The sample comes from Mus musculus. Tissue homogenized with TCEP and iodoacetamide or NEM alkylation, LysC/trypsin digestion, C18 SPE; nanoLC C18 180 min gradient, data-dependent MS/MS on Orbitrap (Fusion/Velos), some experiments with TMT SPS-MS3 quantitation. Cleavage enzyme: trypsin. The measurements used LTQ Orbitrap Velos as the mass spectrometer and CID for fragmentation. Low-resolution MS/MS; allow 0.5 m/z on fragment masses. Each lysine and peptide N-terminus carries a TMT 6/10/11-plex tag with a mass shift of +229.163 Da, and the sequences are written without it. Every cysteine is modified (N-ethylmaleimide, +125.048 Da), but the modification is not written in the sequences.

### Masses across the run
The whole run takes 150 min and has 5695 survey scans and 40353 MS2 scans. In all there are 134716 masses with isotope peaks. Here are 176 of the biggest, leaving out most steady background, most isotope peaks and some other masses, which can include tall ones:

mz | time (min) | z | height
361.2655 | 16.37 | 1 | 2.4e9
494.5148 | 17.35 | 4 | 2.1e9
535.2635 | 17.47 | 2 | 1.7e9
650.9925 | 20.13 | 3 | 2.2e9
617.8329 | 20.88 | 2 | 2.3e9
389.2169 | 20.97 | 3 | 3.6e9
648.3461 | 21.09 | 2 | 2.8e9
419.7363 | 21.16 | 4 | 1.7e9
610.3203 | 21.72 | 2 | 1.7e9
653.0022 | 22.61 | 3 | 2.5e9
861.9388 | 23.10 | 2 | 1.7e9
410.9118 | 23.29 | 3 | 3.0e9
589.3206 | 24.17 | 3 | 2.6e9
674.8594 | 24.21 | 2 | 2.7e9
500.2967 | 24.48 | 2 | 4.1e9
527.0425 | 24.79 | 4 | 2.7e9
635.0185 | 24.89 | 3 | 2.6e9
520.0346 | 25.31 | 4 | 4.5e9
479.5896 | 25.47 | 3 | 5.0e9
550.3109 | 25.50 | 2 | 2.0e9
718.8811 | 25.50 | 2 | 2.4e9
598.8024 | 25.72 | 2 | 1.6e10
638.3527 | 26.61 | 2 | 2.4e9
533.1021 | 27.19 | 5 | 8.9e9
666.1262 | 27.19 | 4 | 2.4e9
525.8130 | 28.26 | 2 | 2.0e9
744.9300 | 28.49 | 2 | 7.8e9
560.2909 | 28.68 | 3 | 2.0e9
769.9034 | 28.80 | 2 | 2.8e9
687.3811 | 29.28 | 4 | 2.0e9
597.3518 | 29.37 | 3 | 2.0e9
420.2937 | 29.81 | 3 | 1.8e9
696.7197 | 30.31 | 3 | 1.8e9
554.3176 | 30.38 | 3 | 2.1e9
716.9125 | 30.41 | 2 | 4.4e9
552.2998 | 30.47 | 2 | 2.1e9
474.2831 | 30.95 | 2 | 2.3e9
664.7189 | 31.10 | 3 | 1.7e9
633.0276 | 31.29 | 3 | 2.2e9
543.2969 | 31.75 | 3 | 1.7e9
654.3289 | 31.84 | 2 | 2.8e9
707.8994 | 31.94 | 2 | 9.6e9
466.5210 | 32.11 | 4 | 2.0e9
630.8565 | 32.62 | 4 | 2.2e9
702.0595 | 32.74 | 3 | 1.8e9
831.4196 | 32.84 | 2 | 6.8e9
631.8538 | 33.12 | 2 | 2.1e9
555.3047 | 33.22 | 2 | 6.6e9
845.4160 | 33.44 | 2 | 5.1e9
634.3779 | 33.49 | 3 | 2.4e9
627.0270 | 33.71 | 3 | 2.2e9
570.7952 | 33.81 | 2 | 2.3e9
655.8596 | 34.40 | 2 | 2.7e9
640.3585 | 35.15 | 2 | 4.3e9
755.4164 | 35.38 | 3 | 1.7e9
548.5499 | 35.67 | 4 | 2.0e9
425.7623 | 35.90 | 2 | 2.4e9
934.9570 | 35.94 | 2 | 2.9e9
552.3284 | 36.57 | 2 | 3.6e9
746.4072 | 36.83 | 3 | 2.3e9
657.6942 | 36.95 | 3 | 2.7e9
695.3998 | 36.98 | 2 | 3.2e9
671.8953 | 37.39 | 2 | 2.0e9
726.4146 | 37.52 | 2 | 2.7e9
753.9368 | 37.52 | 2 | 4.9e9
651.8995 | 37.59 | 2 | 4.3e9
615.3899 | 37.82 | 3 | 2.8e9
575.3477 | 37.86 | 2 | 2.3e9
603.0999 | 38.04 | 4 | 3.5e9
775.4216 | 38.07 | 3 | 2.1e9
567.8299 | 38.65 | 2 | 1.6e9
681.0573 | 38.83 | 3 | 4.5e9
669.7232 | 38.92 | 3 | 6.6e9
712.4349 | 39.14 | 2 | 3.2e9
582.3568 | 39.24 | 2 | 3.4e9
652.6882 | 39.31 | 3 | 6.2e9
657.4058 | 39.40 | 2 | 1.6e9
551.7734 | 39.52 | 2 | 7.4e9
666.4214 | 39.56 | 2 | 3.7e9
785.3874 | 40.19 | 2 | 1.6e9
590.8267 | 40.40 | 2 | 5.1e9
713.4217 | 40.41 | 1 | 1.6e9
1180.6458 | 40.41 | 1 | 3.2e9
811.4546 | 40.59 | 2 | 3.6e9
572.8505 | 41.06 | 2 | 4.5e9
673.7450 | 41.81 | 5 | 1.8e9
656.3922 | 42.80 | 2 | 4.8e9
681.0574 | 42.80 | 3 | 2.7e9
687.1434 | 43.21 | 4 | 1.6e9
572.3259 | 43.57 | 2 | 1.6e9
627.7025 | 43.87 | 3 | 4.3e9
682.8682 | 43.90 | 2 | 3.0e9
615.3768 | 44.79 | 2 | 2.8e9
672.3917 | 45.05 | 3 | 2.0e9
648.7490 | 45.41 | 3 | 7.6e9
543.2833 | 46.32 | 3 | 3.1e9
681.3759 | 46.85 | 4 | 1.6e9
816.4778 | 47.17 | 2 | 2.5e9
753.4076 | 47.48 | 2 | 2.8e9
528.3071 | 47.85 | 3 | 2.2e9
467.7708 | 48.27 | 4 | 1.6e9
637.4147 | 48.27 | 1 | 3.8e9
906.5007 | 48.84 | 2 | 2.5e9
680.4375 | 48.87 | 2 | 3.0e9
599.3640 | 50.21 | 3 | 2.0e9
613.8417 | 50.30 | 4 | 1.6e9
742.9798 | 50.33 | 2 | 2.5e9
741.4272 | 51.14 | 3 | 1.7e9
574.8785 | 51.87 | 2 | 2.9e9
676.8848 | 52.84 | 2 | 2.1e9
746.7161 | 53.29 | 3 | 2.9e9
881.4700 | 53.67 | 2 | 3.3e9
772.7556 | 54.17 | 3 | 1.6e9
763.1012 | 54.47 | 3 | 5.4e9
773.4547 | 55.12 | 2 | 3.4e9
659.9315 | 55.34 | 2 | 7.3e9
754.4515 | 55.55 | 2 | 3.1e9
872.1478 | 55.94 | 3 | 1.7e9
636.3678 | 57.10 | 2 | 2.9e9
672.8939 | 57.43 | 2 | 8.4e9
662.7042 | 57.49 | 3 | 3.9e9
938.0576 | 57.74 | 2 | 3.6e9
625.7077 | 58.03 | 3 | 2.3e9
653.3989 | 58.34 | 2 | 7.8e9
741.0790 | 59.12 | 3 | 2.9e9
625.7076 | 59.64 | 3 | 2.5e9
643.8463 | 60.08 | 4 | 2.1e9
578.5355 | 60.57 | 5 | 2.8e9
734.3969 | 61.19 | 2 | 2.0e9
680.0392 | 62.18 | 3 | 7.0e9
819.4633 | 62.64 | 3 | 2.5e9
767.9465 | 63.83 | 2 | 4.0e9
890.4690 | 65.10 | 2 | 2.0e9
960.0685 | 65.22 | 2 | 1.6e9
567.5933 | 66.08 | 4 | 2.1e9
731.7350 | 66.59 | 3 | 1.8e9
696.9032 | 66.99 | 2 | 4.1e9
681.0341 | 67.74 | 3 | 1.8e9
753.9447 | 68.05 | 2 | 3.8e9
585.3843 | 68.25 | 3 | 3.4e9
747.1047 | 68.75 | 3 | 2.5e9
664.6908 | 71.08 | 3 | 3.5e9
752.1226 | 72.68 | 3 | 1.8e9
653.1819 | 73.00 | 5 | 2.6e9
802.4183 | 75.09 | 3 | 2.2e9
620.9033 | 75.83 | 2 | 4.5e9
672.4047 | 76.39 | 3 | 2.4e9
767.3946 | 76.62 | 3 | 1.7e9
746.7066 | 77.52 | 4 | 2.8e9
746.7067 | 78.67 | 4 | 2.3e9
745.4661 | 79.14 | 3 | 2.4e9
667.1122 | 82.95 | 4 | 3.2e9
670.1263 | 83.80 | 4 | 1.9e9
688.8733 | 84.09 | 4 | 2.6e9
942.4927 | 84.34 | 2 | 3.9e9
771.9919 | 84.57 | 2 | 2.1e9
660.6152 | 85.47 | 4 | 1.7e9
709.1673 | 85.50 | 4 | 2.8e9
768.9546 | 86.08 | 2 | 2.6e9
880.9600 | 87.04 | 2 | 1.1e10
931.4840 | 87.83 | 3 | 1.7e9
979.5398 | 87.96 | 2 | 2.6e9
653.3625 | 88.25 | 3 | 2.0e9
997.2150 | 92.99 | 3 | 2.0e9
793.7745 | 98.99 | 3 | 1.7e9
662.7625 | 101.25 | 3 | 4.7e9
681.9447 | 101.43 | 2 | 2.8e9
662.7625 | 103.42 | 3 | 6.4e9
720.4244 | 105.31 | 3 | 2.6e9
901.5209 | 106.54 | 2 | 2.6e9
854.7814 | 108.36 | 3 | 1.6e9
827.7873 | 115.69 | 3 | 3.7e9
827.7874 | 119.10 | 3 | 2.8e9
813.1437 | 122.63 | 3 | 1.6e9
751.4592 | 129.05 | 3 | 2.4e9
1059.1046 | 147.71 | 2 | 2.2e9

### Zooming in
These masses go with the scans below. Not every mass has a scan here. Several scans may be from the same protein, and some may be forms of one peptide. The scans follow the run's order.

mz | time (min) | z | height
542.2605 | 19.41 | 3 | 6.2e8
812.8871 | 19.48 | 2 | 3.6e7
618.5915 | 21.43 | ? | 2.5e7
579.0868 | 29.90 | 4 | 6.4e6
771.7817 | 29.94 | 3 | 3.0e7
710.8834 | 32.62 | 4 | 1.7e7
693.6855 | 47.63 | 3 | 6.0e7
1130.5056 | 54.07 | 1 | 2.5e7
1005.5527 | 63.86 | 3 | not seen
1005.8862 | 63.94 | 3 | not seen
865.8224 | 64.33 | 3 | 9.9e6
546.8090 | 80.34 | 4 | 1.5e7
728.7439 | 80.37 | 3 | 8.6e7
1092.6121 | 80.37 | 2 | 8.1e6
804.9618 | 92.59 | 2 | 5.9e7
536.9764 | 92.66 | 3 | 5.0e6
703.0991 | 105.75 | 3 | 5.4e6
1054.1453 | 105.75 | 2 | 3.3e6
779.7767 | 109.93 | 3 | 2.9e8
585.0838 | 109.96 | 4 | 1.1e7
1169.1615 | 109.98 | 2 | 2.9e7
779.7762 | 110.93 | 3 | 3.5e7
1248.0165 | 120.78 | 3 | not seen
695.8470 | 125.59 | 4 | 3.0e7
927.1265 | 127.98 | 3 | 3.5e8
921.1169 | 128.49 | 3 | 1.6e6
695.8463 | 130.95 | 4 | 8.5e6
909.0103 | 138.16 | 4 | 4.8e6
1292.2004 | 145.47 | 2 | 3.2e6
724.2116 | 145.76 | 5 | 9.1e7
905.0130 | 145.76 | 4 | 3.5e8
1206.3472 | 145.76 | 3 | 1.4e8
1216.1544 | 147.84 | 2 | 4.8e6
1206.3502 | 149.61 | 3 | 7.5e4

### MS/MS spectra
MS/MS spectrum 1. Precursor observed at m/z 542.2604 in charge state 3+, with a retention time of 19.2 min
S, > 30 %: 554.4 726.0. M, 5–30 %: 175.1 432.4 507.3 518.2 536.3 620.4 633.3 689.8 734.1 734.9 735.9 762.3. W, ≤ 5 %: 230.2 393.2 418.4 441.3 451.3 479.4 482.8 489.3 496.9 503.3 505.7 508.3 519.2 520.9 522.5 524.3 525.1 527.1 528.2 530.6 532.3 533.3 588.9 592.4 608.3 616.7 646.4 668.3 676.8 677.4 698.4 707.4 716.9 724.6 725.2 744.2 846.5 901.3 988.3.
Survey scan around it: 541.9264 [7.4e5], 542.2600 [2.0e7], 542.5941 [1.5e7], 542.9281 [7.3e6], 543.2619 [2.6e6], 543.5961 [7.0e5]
Interpreted peaks:
175.1  y1 +R
518.2  y3 +CD
633.3  y4 +D
762.3  y5 +E
616.7  y9^2
507.3  b2 +YN
620.4  b3 +I
707.4  b4 +S
432.4  b5^2 +R
496.9  b6^2 +E
554.4  b7^2 +D
668.3  b8^2 +C
726.0  b9^2 +D
489.3  b2-18
716.9  b9-18^2
536.3  parent-18^3
508.3  b2 iso1
519.2  y3 iso1
Assignment: YNISREDCDR (very high)
Source protein: 3-ketoacyl-CoA thiolase, mitochondrial (Acaa2, Q8BWT1)

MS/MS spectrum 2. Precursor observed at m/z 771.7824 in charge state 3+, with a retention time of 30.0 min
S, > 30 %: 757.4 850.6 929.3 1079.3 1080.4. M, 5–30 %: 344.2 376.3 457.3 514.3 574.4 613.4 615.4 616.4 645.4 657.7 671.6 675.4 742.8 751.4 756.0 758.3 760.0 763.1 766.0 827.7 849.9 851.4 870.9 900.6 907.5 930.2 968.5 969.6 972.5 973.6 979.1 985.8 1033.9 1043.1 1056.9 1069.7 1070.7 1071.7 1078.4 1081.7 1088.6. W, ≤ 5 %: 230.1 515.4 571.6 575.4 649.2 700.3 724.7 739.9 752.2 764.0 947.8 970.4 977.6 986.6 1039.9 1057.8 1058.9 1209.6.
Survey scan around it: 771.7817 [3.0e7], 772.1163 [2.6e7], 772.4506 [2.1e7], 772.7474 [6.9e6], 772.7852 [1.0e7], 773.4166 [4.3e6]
Interpreted peaks:
376.3  y1 +K
574.4  y3 +PT
675.4  y4 +T
972.5  y7 +PSI
613.4  y9^2 +PR
751.4  y12^2 +SST
849.9  y14^2 +PT
929.3  y16^2 +GT
985.8  y17^2 +L
344.2  b1 +N
457.3  b2 +L
514.3  b3 +G
615.4  b4 +T
1088.6  b9
671.6  b11^2 +PR
1070.7  b9-18
900.6  b7 or y15^2
766.0  parent-18^3
575.4  y3 iso1
616.4  b4 iso1
973.6  y7 iso1
1071.7  b9-18 iso1
Assignment: NLGTPTSSTPRPSITPTK (very high)
Source protein: Phospholipid transfer protein C2CD2L (C2cd2l, Q80X80)

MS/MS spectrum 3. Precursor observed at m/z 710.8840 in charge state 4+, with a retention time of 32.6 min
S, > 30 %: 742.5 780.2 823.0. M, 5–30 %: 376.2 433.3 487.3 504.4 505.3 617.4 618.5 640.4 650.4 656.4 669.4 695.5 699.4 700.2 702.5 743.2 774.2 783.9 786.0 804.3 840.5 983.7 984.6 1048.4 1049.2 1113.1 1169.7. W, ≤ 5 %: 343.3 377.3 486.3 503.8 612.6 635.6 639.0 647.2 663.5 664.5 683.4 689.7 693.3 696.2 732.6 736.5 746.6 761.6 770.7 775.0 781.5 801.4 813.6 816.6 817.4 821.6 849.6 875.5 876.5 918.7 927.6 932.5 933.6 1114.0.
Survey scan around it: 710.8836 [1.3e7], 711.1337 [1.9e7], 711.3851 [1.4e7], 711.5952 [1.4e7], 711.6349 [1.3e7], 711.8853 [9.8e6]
Interpreted peaks:
376.2  y1 +K
504.4  y2 +Q
617.4  y3 +L
746.6  y4 +Q(deam)
875.5  y5 +E
817.4  b5
932.5  b6 +D
983.7  b15^2
656.4  b15^3
1048.4  b16^2 +E
742.5  b17^3 +Q(deam)
702.5  y16-18^3
699.4  y10-18^2 or b16^3
377.3  y1 iso1
505.3  y2 iso1
Assignment: QTMQVDEHARPQTTLEQ(deam)LQK (moderate); or QTMQVDEHARPQTTLEQLQ(deam)K (very low); or QTMQ(deam)VDEHARPQTTLEQLQK (very low)
Source protein: 3-ketoacyl-CoA thiolase, mitochondrial (Acaa2, Q8BWT1), if the peptide is right

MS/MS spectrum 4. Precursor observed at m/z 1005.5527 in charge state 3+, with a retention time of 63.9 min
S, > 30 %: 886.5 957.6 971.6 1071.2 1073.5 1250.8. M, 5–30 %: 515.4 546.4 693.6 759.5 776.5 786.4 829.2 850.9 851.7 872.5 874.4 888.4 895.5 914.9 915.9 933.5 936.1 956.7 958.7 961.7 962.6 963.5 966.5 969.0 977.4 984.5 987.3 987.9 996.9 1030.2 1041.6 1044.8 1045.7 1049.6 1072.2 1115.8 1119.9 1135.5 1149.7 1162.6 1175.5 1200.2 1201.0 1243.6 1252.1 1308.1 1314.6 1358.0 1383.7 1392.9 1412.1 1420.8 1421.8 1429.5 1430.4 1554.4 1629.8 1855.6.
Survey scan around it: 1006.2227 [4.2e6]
Interpreted peaks:
546.4  y3 +LGK
776.5  y5 +TE
1073.5  y8 +APE
1243.6  y10 +GL
1629.8  y13 +WEA
1071.2  y16^2 +GPK
1135.5  y17^2 +E
1200.2  y18^2 +E
1250.8  y19^2 +T
1308.1  y20^2 +D
872.5  y20^3
1358.0  y21^2 +V
515.4  b3 +AVD
874.4  b6 +TEE
693.6  b9^2 +GPK
786.4  b10^2 +W
850.9  b11^2 +E
886.5  b12^2 +A
914.9  b13^2 +G
971.6  b14^2 +L
Assignment: AVDTEEGPKWEAGLAPETELGK (very high)
Source protein: Apolipoprotein B receptor (Apobr, Q8VBT6)

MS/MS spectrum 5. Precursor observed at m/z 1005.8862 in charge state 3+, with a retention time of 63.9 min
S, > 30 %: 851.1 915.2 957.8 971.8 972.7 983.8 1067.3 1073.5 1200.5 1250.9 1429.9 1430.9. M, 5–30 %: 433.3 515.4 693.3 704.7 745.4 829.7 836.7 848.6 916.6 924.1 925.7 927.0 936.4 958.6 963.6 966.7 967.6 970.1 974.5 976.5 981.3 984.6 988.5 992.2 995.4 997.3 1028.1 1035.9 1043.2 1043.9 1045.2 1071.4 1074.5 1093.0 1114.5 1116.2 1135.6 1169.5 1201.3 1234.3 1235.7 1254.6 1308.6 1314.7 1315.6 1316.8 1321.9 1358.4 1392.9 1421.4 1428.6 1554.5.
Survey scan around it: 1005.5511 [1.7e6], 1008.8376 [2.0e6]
Interpreted peaks:
433.3  y2 +GK
1073.5  y8
1314.7  y11 +AGL
1071.4  y16^2
1135.6  y17^2 +E
1200.5  y18^2 +E
1250.9  y19^2 +T
1308.6  y20^2 +D
515.4  b3 +AVD
745.4  b5 +TE
693.3  b9^2
851.1  b11^2 +WE
915.2  b13^2 +AG
971.8  b14^2 +L
1074.5  y8 iso1
Assignment: AVDTEEGPKWEAGLAPETELGK isolated at M+1 (very high)
Source protein: Apolipoprotein B receptor (Apobr, Q8VBT6)

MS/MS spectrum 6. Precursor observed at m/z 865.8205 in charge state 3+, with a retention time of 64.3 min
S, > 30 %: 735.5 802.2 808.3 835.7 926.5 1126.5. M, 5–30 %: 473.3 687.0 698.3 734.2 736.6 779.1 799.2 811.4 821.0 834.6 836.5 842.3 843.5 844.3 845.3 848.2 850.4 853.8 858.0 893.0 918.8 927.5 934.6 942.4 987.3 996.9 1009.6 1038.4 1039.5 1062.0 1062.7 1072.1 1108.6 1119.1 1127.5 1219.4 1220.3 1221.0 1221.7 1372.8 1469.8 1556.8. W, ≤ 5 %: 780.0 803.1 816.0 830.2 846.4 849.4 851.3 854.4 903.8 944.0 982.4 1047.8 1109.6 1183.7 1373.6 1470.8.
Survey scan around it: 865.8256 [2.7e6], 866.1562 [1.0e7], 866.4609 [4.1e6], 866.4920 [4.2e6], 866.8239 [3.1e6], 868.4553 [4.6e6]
Interpreted peaks:
934.6  y5
1047.8  y6 +L
1372.8  y8 +PC
687.0  y8^2
1469.8  y9 +P
735.5  y9^2
1556.8  y10 +S
779.1  y10^2
835.7  y11^2 +I
893.0  y12^2 +D
1062.0  y15^2 +PQL
1119.1  y16^2 +N
473.3  b2 +EN
698.3  b4 +PQ
811.4  b5 +L
926.5  b6 +D
1039.5  b7 +I
1126.5  b8 +S
1108.6  b8-18
927.5  b6 iso1
1127.5  b8 iso1
1373.6  y8 iso1
1470.8  y9 iso1
Assignment: ENPQLDISPPCLGGSKK (very high)
Source protein: BolA-like protein 1 (Bola1, Q9D8S9)

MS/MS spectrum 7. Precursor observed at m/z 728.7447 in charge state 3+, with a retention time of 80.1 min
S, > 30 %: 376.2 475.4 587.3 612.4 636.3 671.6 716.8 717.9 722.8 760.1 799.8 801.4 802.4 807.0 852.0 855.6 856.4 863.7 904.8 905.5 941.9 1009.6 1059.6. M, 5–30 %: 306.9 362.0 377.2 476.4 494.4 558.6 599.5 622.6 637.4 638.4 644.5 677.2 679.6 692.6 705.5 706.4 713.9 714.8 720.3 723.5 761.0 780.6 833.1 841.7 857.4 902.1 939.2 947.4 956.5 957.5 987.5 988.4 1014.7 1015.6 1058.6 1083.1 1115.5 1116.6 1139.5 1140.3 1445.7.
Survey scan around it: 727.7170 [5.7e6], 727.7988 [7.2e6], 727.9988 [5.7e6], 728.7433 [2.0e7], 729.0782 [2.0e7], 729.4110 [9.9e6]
Interpreted peaks:
376.2  y1 +K
475.4  y2 +V
612.4  y3 +H
306.9  y3^2
956.5  y6 +TDQ
599.5  y9^2 +AGL
692.6  y10^2 +W
799.8  y12^2 +TL
587.3  b3 +LED
801.4  b5 +TL
987.5  b6 +W
1058.6  b7 +A
1115.5  b8 +G
558.6  b8^2
904.8  b14^2
713.9  b11-18^2
855.6  b13^2 or y5
377.2  y1 iso1
476.4  y2 iso1
802.4  b5 iso1
Assignment: LEDTLWAGLTDQHVK (very high)
Source protein: 3-ketoacyl-CoA thiolase, mitochondrial (Acaa2, Q8BWT1)

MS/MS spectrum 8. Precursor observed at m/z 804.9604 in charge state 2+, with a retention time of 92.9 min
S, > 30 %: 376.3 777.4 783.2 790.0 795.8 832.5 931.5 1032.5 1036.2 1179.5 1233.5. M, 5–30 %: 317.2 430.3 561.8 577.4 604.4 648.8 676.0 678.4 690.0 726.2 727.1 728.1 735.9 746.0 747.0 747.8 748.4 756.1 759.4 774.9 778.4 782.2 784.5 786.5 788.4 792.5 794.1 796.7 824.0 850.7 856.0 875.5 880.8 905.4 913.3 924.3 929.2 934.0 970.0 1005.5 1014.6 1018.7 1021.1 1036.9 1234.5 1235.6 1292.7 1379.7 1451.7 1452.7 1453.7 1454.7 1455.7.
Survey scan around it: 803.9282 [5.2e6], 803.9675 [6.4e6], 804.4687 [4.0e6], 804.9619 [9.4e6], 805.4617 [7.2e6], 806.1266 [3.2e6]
Interpreted peaks:
376.3  y1 +K
604.4  y3 +LD
832.5  y4 +C
931.5  y5 +V
1032.5  y6 +T
1179.5  y7 +F
1292.7  y8 +I
317.2  b1 +S
430.3  b2 +I
577.4  b3 +F
678.4  b4 +T
777.4  b5 +V
1005.5  b6 +C
1233.5  b8 +LD
759.4  b5-18
795.8  parent-18^2
778.4  b5 iso1
1234.5  b8 iso1
Assignment: SIFTVCLDK (very high)
Source protein: Carnitine O-acetyltransferase (Crat, P47934)

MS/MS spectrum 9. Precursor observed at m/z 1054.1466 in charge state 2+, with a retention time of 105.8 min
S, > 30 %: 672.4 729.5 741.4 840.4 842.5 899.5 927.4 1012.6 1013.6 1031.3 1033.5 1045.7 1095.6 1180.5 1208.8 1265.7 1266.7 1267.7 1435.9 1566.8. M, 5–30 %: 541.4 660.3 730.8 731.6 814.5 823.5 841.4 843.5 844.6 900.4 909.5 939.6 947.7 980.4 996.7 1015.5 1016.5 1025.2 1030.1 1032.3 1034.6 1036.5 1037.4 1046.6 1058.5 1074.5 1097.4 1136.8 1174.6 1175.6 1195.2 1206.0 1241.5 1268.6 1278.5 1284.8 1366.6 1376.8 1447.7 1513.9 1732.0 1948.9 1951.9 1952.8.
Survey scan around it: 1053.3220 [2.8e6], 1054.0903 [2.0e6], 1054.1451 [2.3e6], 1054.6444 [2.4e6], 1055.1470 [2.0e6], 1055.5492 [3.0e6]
Interpreted peaks:
731.6  y5
1012.6  y8 +PAI
1208.8  y10 +PV
1265.7  y11 +G
1435.9  y13 +GI
1566.8  y14 +M
840.4  y15^2 +I
541.4  b3 +PTI
672.4  b4 +M
729.5  b5 +G
842.5  b6 +I
899.5  b7 +G
996.7  b8 +P
1095.6  b9 +V
1376.8  b12 +PAI
1732.0  b16
1174.6  b10-18
814.5  a6
843.5  b6 iso1
900.4  b7 iso1
1013.6  y8 iso1
1266.7  y11 iso1
Assignment: PTIMGIGPVPAINGALK (very high)
Source protein: 3-ketoacyl-CoA thiolase, mitochondrial (Acaa2, Q8BWT1)

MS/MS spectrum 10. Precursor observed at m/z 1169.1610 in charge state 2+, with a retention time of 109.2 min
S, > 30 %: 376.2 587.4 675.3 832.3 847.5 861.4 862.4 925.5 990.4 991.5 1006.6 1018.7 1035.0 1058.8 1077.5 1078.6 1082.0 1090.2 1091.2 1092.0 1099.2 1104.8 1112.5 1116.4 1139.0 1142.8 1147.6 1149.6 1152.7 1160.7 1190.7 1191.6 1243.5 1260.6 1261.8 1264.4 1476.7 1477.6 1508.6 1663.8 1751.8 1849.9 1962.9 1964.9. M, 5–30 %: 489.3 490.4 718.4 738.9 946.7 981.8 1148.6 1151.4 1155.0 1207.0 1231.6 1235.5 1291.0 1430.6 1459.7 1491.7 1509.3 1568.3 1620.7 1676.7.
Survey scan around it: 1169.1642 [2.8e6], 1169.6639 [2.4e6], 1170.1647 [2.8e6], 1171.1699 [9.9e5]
Interpreted peaks:
376.2  y1 +K
489.3  y2 +L
675.3  y3 +W
861.4  y4 +W
990.4  y5 +E
1077.5  y6 +S
1190.7  y7 +L
587.4  b1 +K
718.4  b2 +M
847.5  b3 +E
1147.6  b5 +NW
1260.6  b6 +L
1476.7  b8 +SE
738.9  b8^2
981.8  b11^2 +WWL
1459.7  b8-17
862.4  y4 iso1
1148.6  b5 iso1
Assignment: KMENWLSEWWLK (very high)
Source protein: Carnitine O-acetyltransferase (Crat, P47934)

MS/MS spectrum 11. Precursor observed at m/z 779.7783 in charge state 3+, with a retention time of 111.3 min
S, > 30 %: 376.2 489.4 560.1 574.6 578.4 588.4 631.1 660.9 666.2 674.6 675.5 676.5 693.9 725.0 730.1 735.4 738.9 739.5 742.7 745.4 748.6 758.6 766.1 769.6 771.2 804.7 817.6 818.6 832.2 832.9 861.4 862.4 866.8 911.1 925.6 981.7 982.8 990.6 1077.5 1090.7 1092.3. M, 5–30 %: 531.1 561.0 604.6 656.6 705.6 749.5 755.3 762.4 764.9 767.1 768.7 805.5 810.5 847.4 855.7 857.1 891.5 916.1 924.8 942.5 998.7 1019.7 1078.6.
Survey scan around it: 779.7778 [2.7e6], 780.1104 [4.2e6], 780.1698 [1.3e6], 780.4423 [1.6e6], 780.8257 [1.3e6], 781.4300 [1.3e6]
Same neutral mass as scan 10, in a different charge state, but 2 min later. Recurring here: that scan's b8^2, b11^2, y1, y2, y3, y4, y5 and y6.
Interpreted peaks:
376.2  y1 +K
489.4  y2 +L
675.5  y3 +W
861.4  y4 +W
990.6  y5 +E
1077.5  y6 +S
810.5  y10^2
847.4  b3 +KME
574.6  b5^2 +NW
631.1  b6^2 +L
674.6  b7^2 +S
738.9  b8^2 +E
832.2  b9^2 +W
924.8  b10^2 +W
981.7  b11^2 +L
916.1  b10-18^2
676.5  y3 iso1
1078.6  y6 iso1
Assignment: KMENWLSEWWLK (very high)
Source protein: Carnitine O-acetyltransferase (Crat, P47934)

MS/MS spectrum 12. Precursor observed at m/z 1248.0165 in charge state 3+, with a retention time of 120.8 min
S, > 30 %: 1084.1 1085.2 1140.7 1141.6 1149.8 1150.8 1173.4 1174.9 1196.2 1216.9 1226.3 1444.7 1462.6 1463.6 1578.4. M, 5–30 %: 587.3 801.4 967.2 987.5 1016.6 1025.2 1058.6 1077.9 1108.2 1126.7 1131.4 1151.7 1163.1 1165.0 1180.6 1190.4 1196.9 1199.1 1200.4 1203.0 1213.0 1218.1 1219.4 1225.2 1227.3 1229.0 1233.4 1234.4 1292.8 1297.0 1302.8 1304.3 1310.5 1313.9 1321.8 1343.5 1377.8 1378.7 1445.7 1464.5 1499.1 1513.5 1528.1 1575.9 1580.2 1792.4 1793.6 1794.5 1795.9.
Relative to scan 7, the neutral mass is about 1557.82 Da heavier. The peaks in common include that scan's b3, b5, b6 and b7. Shifted by that mass, divided by the ion's charge: scan 7's y12^2 to 1578.4 (y25^2 here).
Interpreted peaks:
1462.6  y12
1575.9  y13 +L
967.2  y14^2 +K
1016.6  y15^2 +V
1149.8  y17^2 +Q(deam)H
1528.1  y24^2
1578.4  y25^2 +T
587.3  b3 +LED
801.4  b5 +TL
987.5  b6 +W
1058.6  b7 +A
1444.7  b11
1084.1  b15^2
1140.7  b16^2 +L
1499.1  b23^2
1180.6  b17-17^2 or b17-18^2
1463.6  y12 iso1
Assignment: LEDTLWAGLTDQ(deam)HVKLPMGMTAENLAAK (high)
Source protein: 3-ketoacyl-CoA thiolase, mitochondrial (Acaa2, Q8BWT1)

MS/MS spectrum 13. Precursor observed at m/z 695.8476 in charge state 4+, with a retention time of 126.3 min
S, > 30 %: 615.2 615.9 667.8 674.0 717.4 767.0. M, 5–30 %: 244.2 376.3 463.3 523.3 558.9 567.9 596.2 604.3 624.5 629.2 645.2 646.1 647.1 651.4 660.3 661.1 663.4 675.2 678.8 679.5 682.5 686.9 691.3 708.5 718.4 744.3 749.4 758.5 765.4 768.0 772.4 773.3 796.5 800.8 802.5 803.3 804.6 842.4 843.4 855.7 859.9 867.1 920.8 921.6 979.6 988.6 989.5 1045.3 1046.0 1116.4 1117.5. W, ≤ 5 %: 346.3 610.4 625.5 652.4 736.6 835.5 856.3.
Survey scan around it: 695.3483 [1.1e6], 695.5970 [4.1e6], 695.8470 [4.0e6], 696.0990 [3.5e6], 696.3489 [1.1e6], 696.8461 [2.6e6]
Interpreted peaks:
376.3  y1 +K
463.3  y2 +S
346.3  y3^2 +C
804.6  y4 +I
767.0  y10^2
867.1  y12^2 +SI
772.4  b5
567.9  b8^2 +FQS
624.5  b9^2 +I
674.0  b10^2 +V
859.9  b13^2 +SGC
988.6  b15^2 +QE
1045.3  b16^2 +I
615.2  b9-18^2
979.6  b15-18^2
708.5  b11-18^2 or y9-18^2
717.4  y9^2 or b11^2
Assignment: LCGSGFQSIVSGCQEICSK isolated at M+1 (very high)
Source protein: 3-ketoacyl-CoA thiolase, mitochondrial (Acaa2, Q8BWT1)

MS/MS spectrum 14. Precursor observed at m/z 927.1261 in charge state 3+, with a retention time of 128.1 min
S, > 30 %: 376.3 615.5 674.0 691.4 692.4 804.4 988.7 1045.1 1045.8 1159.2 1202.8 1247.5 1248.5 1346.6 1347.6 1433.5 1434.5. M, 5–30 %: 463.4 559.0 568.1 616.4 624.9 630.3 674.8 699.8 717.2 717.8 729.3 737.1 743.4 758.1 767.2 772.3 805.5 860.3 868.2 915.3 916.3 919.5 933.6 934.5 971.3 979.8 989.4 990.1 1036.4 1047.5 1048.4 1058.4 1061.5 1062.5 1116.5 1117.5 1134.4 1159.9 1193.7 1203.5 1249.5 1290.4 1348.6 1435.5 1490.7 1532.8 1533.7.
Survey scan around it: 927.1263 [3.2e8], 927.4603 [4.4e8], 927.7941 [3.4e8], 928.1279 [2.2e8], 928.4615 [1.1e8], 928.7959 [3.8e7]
Interpreted peaks:
376.3  y1 +K
463.4  y2 +S
691.4  y3 +C
804.4  y4 +I
933.6  y5 +E
1061.5  y6 +Q
1346.6  y8 +GC
1433.5  y9 +S
1532.8  y10 +V
767.2  y10^2
772.3  b5
919.5  b6 +F
1047.5  b7 +Q
1134.4  b8 +S
1247.5  b9 +I
674.0  b10^2 +V
1490.7  b12 +SG
860.3  b13^2 +C
988.7  b15^2 +QE
1045.1  b16^2 +I
1159.2  b17^2 +C
1202.8  b18^2 +S
758.1  y10-18^2
1116.5  b8-18
615.5  b9-18^2
737.1  b12-18^2
1193.7  b18-18^2
717.2  y9^2 or b11^2
692.4  y3 iso1
805.5  y4 iso1
1048.4  b7 iso1
1248.5  b9 iso1
1347.6  y8 iso1
1434.5  y9 iso1
1533.7  y10 iso1
Assignment: LCGSGFQSIVSGCQEICSK (very high)
Source protein: 3-ketoacyl-CoA thiolase, mitochondrial (Acaa2, Q8BWT1)

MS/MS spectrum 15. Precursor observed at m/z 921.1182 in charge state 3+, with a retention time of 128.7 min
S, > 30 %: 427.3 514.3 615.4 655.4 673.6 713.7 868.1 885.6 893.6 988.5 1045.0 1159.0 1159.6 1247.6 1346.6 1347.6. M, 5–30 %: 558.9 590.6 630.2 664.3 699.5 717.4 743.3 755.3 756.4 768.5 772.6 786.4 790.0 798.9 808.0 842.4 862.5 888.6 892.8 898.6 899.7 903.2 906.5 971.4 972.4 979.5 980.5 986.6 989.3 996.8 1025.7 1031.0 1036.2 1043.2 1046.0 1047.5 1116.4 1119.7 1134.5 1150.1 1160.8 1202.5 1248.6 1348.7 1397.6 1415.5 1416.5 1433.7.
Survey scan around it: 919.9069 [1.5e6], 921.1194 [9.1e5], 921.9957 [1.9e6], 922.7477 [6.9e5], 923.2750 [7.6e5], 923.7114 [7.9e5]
Against scan 14, the neutral mass is about 18.02 Da lighter. The peaks in common include scan 14's b7, b8, b9, b15^2, b16^2 and b17^2. Shifted by that mass: that scan's y4 to 786.4, y9 to 1415.5.
Interpreted peaks:
786.4  y4
1415.5  y9
1047.5  b7
1134.5  b8 +S
1247.6  b9 +I
1346.6  b10 +V
1433.7  b11 +S
717.4  b11^2
988.5  b15^2
1045.0  b16^2 +I
1159.0  b17^2 +C
768.5  y4-18
1116.4  b8-18
615.4  b9-18^2
979.5  b15-18^2
1150.1  b17-18^2
673.6  y3 or b10^2
1248.6  b9 iso1
1347.6  b10 iso1
1416.5  y9 iso1
Assignment: LCGSGFQSIVSGCQEICS(-h2o)K (high)
Source protein: 3-ketoacyl-CoA thiolase, mitochondrial (Acaa2, Q8BWT1)

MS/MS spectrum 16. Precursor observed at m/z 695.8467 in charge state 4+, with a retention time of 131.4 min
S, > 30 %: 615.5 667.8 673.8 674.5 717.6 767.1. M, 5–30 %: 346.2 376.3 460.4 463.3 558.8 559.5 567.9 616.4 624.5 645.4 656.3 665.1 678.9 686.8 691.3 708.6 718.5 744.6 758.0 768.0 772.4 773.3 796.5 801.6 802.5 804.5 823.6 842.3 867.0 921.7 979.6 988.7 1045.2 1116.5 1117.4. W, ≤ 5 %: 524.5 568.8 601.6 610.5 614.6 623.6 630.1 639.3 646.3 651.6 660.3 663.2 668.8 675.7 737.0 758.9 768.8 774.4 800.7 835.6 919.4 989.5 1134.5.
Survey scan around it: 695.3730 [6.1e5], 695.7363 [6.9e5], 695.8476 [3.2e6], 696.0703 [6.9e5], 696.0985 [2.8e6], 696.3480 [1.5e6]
Interpreted peaks:
376.3  y1 +K
463.3  y2 +S
804.5  y4 +IC
767.1  y10^2
823.6  y11^2 +I
867.0  y12^2 +S
772.4  b5
919.4  b6 +F
1134.5  b8 +QS
567.9  b8^2
624.5  b9^2 +I
988.7  b15^2
1045.2  b16^2 +I
758.0  y10-18^2
1116.5  b8-18
615.5  b9-18^2
673.8  b10^2 or y8^2
717.6  y9^2 or b11^2
Assignment: LCGSGFQSIVSGCQEICSK isolated at M+1 (very high)
Source protein: 3-ketoacyl-CoA thiolase, mitochondrial (Acaa2, Q8BWT1)

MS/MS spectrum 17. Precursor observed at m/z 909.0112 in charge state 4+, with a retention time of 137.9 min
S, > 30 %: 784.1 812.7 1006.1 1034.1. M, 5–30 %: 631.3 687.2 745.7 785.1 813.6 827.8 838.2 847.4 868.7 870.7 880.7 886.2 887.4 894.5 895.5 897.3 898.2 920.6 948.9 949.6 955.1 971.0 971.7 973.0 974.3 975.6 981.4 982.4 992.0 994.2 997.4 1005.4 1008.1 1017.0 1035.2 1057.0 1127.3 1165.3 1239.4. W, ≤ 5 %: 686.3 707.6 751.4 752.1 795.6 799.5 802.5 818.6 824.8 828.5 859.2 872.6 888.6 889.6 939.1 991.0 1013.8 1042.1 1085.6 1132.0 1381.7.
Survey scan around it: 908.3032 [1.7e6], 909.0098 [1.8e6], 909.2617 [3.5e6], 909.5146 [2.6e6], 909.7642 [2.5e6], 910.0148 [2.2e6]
Interpreted peaks:
812.7  y12^2
971.0  y15^2 +M(ox)GI
795.6  b5
894.5  b6 +V
981.4  b7 +S
1381.7  b10 +GCD
920.6  b14^2
948.9  b15^2 +G
1005.4  b16^2 +I
1034.1  b17^2 +G
784.1  y11^2 or y19-18^3
895.5  b6 iso1
982.4  b7 iso1
Assignment: VVGYFVSGCDPTIM(ox)GIGPVPAIN(deam)GALKK (moderate)
Source protein: 3-ketoacyl-CoA thiolase, mitochondrial (Acaa2, Q8BWT1), if the peptide is right

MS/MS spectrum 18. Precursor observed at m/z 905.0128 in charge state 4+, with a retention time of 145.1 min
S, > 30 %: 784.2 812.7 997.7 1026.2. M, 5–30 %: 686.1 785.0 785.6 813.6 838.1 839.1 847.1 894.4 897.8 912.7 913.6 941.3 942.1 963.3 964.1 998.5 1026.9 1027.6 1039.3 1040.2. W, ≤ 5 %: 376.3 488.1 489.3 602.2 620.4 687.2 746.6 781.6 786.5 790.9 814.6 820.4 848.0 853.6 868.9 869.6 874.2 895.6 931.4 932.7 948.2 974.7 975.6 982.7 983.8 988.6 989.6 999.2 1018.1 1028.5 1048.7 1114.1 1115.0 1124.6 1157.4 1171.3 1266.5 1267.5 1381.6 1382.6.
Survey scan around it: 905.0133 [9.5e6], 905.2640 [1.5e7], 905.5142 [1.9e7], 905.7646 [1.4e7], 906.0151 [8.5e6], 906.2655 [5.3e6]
Interpreted peaks:
376.3  y1 +K
974.7  y5
686.1  y9^2
784.2  y11^2 +PV
812.7  y12^2 +G
897.8  y14^2 +GI
963.3  y15^2 +M
894.4  b6
1266.5  b9 +SGC
1381.6  b10 +D
912.7  b14^2
941.3  b15^2 +G
997.7  b16^2 +I
1026.2  b17^2 +G
988.6  b16-18^2
895.6  b6 iso1
1267.5  b9 iso1
1382.6  b10 iso1
Assignment: VVGYFVSGCDPTIMGIGPVPAIN(deam)GALKK (moderate)
Source protein: 3-ketoacyl-CoA thiolase, mitochondrial (Acaa2, Q8BWT1), if the peptide is right

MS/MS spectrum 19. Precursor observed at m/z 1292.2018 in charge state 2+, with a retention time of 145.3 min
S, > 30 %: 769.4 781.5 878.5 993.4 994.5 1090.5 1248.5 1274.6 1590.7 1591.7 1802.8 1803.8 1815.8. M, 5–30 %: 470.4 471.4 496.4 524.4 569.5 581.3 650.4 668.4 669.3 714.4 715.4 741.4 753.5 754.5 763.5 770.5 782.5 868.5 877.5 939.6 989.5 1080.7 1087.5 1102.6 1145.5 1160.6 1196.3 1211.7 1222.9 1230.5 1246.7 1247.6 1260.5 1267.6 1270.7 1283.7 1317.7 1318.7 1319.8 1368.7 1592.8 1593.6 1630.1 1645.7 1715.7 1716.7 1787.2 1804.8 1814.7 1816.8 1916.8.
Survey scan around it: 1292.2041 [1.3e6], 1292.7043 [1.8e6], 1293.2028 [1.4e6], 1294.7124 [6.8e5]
Interpreted peaks:
769.4  y7
868.5  y8 +V
939.6  y9 +A
1102.6  y10 +Y
1246.7  y12 +SG
1317.7  y13 +A
1590.7  y15 +SW
1802.8  y17 +PD
524.4  b2 +FF
581.3  b3 +G
668.4  b4 +S
781.5  b5 +L
878.5  b6 +P
993.4  b7 +D
1080.7  b8 +S
1715.7  b14
1814.7  b15 +V
650.4  b4-18
763.5  b5-18
1248.5  b9-18
496.4  a2
753.5  a5
770.5  y7 iso1
782.5  b5 iso1
994.5  b7 iso1
Assignment: FFGSLPDSWASGYAVPVVTVVR (very high)
Source protein: Protein HTATIP2 (Htatip2, Q9Z2G9)

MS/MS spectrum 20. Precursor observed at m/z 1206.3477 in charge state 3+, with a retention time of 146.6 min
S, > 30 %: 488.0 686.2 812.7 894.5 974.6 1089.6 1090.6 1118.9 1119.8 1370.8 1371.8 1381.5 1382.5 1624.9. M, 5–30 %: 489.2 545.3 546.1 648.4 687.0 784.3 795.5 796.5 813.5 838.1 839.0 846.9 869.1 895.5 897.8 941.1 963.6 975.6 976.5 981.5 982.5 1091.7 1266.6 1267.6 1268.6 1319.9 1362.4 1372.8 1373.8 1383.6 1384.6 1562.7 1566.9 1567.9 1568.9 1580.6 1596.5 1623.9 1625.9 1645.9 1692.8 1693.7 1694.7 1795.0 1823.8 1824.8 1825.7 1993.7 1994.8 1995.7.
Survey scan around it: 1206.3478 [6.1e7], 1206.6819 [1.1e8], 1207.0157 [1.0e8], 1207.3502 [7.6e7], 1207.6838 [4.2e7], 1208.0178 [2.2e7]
Interpreted peaks:
974.6  y5
488.0  y5^2
1089.6  y6 +N(deam)
545.3  y6^2
1370.8  y9 +PAI
686.2  y9^2
1623.9  y12 +GPV
812.7  y12^2
869.1  y13^2 +I
897.8  y14^2 +G
1118.9  y18^2
1362.4  y22^2
648.4  b4
795.5  b5 +F
894.5  b6 +V
981.5  b7 +S
1266.6  b9 +GC
1381.5  b10 +D
1692.8  b13 +PTI
846.9  b13^2
1823.8  b14 +M
941.1  b15^2 +G
1566.9  y11 or y25^2
895.5  b6 iso1
975.6  y5 iso1
1090.6  y6 iso1
1267.6  b9 iso1
1371.8  y9 iso1
1382.5  b10 iso1
1624.9  y12 iso1
1824.8  b14 iso1
Assignment: VVGYFVSGCDPTIMGIGPVPAIN(deam)GALKK (high)
Source protein: 3-ketoacyl-CoA thiolase, mitochondrial (Acaa2, Q8BWT1)

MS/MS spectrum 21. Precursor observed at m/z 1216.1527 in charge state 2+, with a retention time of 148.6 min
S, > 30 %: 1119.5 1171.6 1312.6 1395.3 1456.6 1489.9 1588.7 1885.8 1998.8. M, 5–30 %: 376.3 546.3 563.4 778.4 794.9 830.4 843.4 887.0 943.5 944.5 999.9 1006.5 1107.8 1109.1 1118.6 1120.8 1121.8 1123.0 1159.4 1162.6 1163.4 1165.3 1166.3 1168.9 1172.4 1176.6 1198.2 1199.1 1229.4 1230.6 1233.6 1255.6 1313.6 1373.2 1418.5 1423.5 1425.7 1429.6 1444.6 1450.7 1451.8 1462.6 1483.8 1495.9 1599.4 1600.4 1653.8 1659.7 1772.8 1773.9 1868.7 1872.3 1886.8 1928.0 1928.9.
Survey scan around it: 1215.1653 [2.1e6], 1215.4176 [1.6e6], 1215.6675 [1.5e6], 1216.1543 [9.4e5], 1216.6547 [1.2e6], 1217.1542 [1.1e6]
Interpreted peaks:
546.3  y5
843.4  y8 +ALI
1255.6  y13
1312.6  y14 +G
1425.7  y15 +I
1653.8  y16 +C
778.4  b6
1006.5  b7 +C
1119.5  b8 +I
1176.6  b9 +G
1233.6  b10 +G
1418.5  b12 +GQ
1588.7  b14 +GI
1659.7  b15 +A
1772.8  b16 +L
1885.8  b17 +I
1998.8  b18 +I
999.9  b18^2
1159.4  b9-17
1313.6  y14 iso1
1773.9  b16 iso1
1886.8  b17 iso1
Assignment: YAVGSACIGGGQGIALIIQNTA (very high)
Source protein: 3-ketoacyl-CoA thiolase, mitochondrial (Acaa2, Q8BWT1)

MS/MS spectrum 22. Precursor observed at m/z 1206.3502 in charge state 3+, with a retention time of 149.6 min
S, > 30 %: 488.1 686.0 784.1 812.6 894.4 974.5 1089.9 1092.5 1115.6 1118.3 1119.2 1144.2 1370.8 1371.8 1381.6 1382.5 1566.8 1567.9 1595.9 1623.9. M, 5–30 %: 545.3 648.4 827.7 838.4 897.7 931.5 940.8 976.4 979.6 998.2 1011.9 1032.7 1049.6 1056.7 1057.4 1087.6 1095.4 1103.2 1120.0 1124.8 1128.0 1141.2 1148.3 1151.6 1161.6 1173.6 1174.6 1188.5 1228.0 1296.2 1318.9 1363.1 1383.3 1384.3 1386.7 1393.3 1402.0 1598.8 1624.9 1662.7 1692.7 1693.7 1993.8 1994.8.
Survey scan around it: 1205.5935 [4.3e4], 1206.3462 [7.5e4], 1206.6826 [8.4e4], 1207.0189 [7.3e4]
Same precursor as scan 20, but 3 min later. The peaks in common include scan 20's y5^2, y6, y6^2, y9, y9^2, y12, y12^2 and y14^2.
Interpreted peaks:
974.5  y5
488.1  y5^2
1089.9  y6 +N(deam)
545.3  y6^2
1370.8  y9 +PAI
686.0  y9^2
784.1  y11^2 +PV
1623.9  y12 +G
812.6  y12^2
897.7  y14^2 +GI
1118.3  y18^2
1318.9  y21^2 +GCD
1595.9  y26^2
648.4  b4
894.4  b6 +FV
1381.6  b10
1692.7  b13 +PTI
940.8  b15^2 +MG
1993.8  b16 +I
1386.7  b25^2
1566.8  y11 or y25^2
1371.8  y9 iso1
1382.5  b10 iso1
1624.9  y12 iso1
1693.7  b13 iso1
1994.8  b16 iso1
Assignment: VVGYFVSGCDPTIMGIGPVPAIN(deam)GALKK (high)
Source protein: 3-ketoacyl-CoA thiolase, mitochondrial (Acaa2, Q8BWT1)

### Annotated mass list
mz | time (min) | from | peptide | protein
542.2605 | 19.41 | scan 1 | YNISREDCDR | Acaa2
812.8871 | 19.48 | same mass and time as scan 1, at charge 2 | YNISREDCDR | Acaa2
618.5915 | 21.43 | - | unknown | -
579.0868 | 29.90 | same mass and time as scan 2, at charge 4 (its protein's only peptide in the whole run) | NLGTPTSSTPRPSITPTK | C2cd2l (rests on one peptide)
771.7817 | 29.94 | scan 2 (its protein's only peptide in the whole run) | NLGTPTSSTPRPSITPTK | C2cd2l (rests on one peptide)
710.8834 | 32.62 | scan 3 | QTMQVDEHARPQTTLEQ(deam)LQK (uncertain) | Acaa2, if the peptide is right
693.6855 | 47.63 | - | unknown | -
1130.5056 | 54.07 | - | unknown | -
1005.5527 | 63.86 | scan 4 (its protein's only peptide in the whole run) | AVDTEEGPKWEAGLAPETELGK | Apobr (rests on one peptide)
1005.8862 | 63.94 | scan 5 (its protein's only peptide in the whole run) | AVDTEEGPKWEAGLAPETELGK isolated at M+1 | Apobr (rests on one peptide)
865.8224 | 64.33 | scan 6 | ENPQLDISPPCLGGSKK | Bola1
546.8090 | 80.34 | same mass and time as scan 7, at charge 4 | LEDTLWAGLTDQHVK | Acaa2
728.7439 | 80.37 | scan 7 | LEDTLWAGLTDQHVK | Acaa2
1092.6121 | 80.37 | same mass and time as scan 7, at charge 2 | LEDTLWAGLTDQHVK | Acaa2
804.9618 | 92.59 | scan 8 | SIFTVCLDK | Crat
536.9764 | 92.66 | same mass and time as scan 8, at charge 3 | SIFTVCLDK | Crat
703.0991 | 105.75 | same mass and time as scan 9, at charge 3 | PTIMGIGPVPAINGALK | Acaa2
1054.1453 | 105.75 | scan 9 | PTIMGIGPVPAINGALK | Acaa2
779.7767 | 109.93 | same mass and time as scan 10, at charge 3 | KMENWLSEWWLK | Crat
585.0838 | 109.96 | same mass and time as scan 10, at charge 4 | KMENWLSEWWLK | Crat
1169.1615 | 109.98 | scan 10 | KMENWLSEWWLK | Crat
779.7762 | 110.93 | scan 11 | KMENWLSEWWLK | Crat
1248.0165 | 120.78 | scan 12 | LEDTLWAGLTDQ(deam)HVKLPMGMTAENLAAK | Acaa2
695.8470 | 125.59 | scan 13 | LCGSGFQSIVSGCQEICSK isolated at M+1 | Acaa2
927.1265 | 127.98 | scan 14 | LCGSGFQSIVSGCQEICSK | Acaa2
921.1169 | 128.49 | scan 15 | LCGSGFQSIVSGCQEICS(-h2o)K | Acaa2
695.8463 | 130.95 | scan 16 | LCGSGFQSIVSGCQEICSK isolated at M+1 | Acaa2
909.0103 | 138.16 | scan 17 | VVGYFVSGCDPTIM(ox)GIGPVPAIN(deam)GALKK (uncertain) | Acaa2, if the peptide is right
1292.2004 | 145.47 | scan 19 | FFGSLPDSWASGYAVPVVTVVR | Htatip2
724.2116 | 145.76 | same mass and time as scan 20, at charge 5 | VVGYFVSGCDPTIMGIGPVPAIN(deam)GALKK | Acaa2
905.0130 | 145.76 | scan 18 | VVGYFVSGCDPTIMGIGPVPAIN(deam)GALKK (uncertain) | Acaa2, if the peptide is right
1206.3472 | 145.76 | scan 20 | VVGYFVSGCDPTIMGIGPVPAIN(deam)GALKK | Acaa2
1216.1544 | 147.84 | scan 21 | YAVGSACIGGGQGIALIIQNTA | Acaa2
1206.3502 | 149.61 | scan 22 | VVGYFVSGCDPTIMGIGPVPAIN(deam)GALKK | Acaa2

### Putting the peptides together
- Scans 1, 7, 9, 12, 13, 14, 15, 16, 20, 21 and 22: 7 peptides of 3-ketoacyl-CoA thiolase, mitochondrial (Acaa2, Q8BWT1). These scans cover residues 91-109, 144-181, 279-306 and 376-397 of its 397 residues. Scans 3, 17 and 18 may belong here too.
- Scans 8, 10 and 11: 2 peptides of Carnitine O-acetyltransferase (Crat, P47934). These scans cover residues 93-104 and 282-290 of its 626 residues.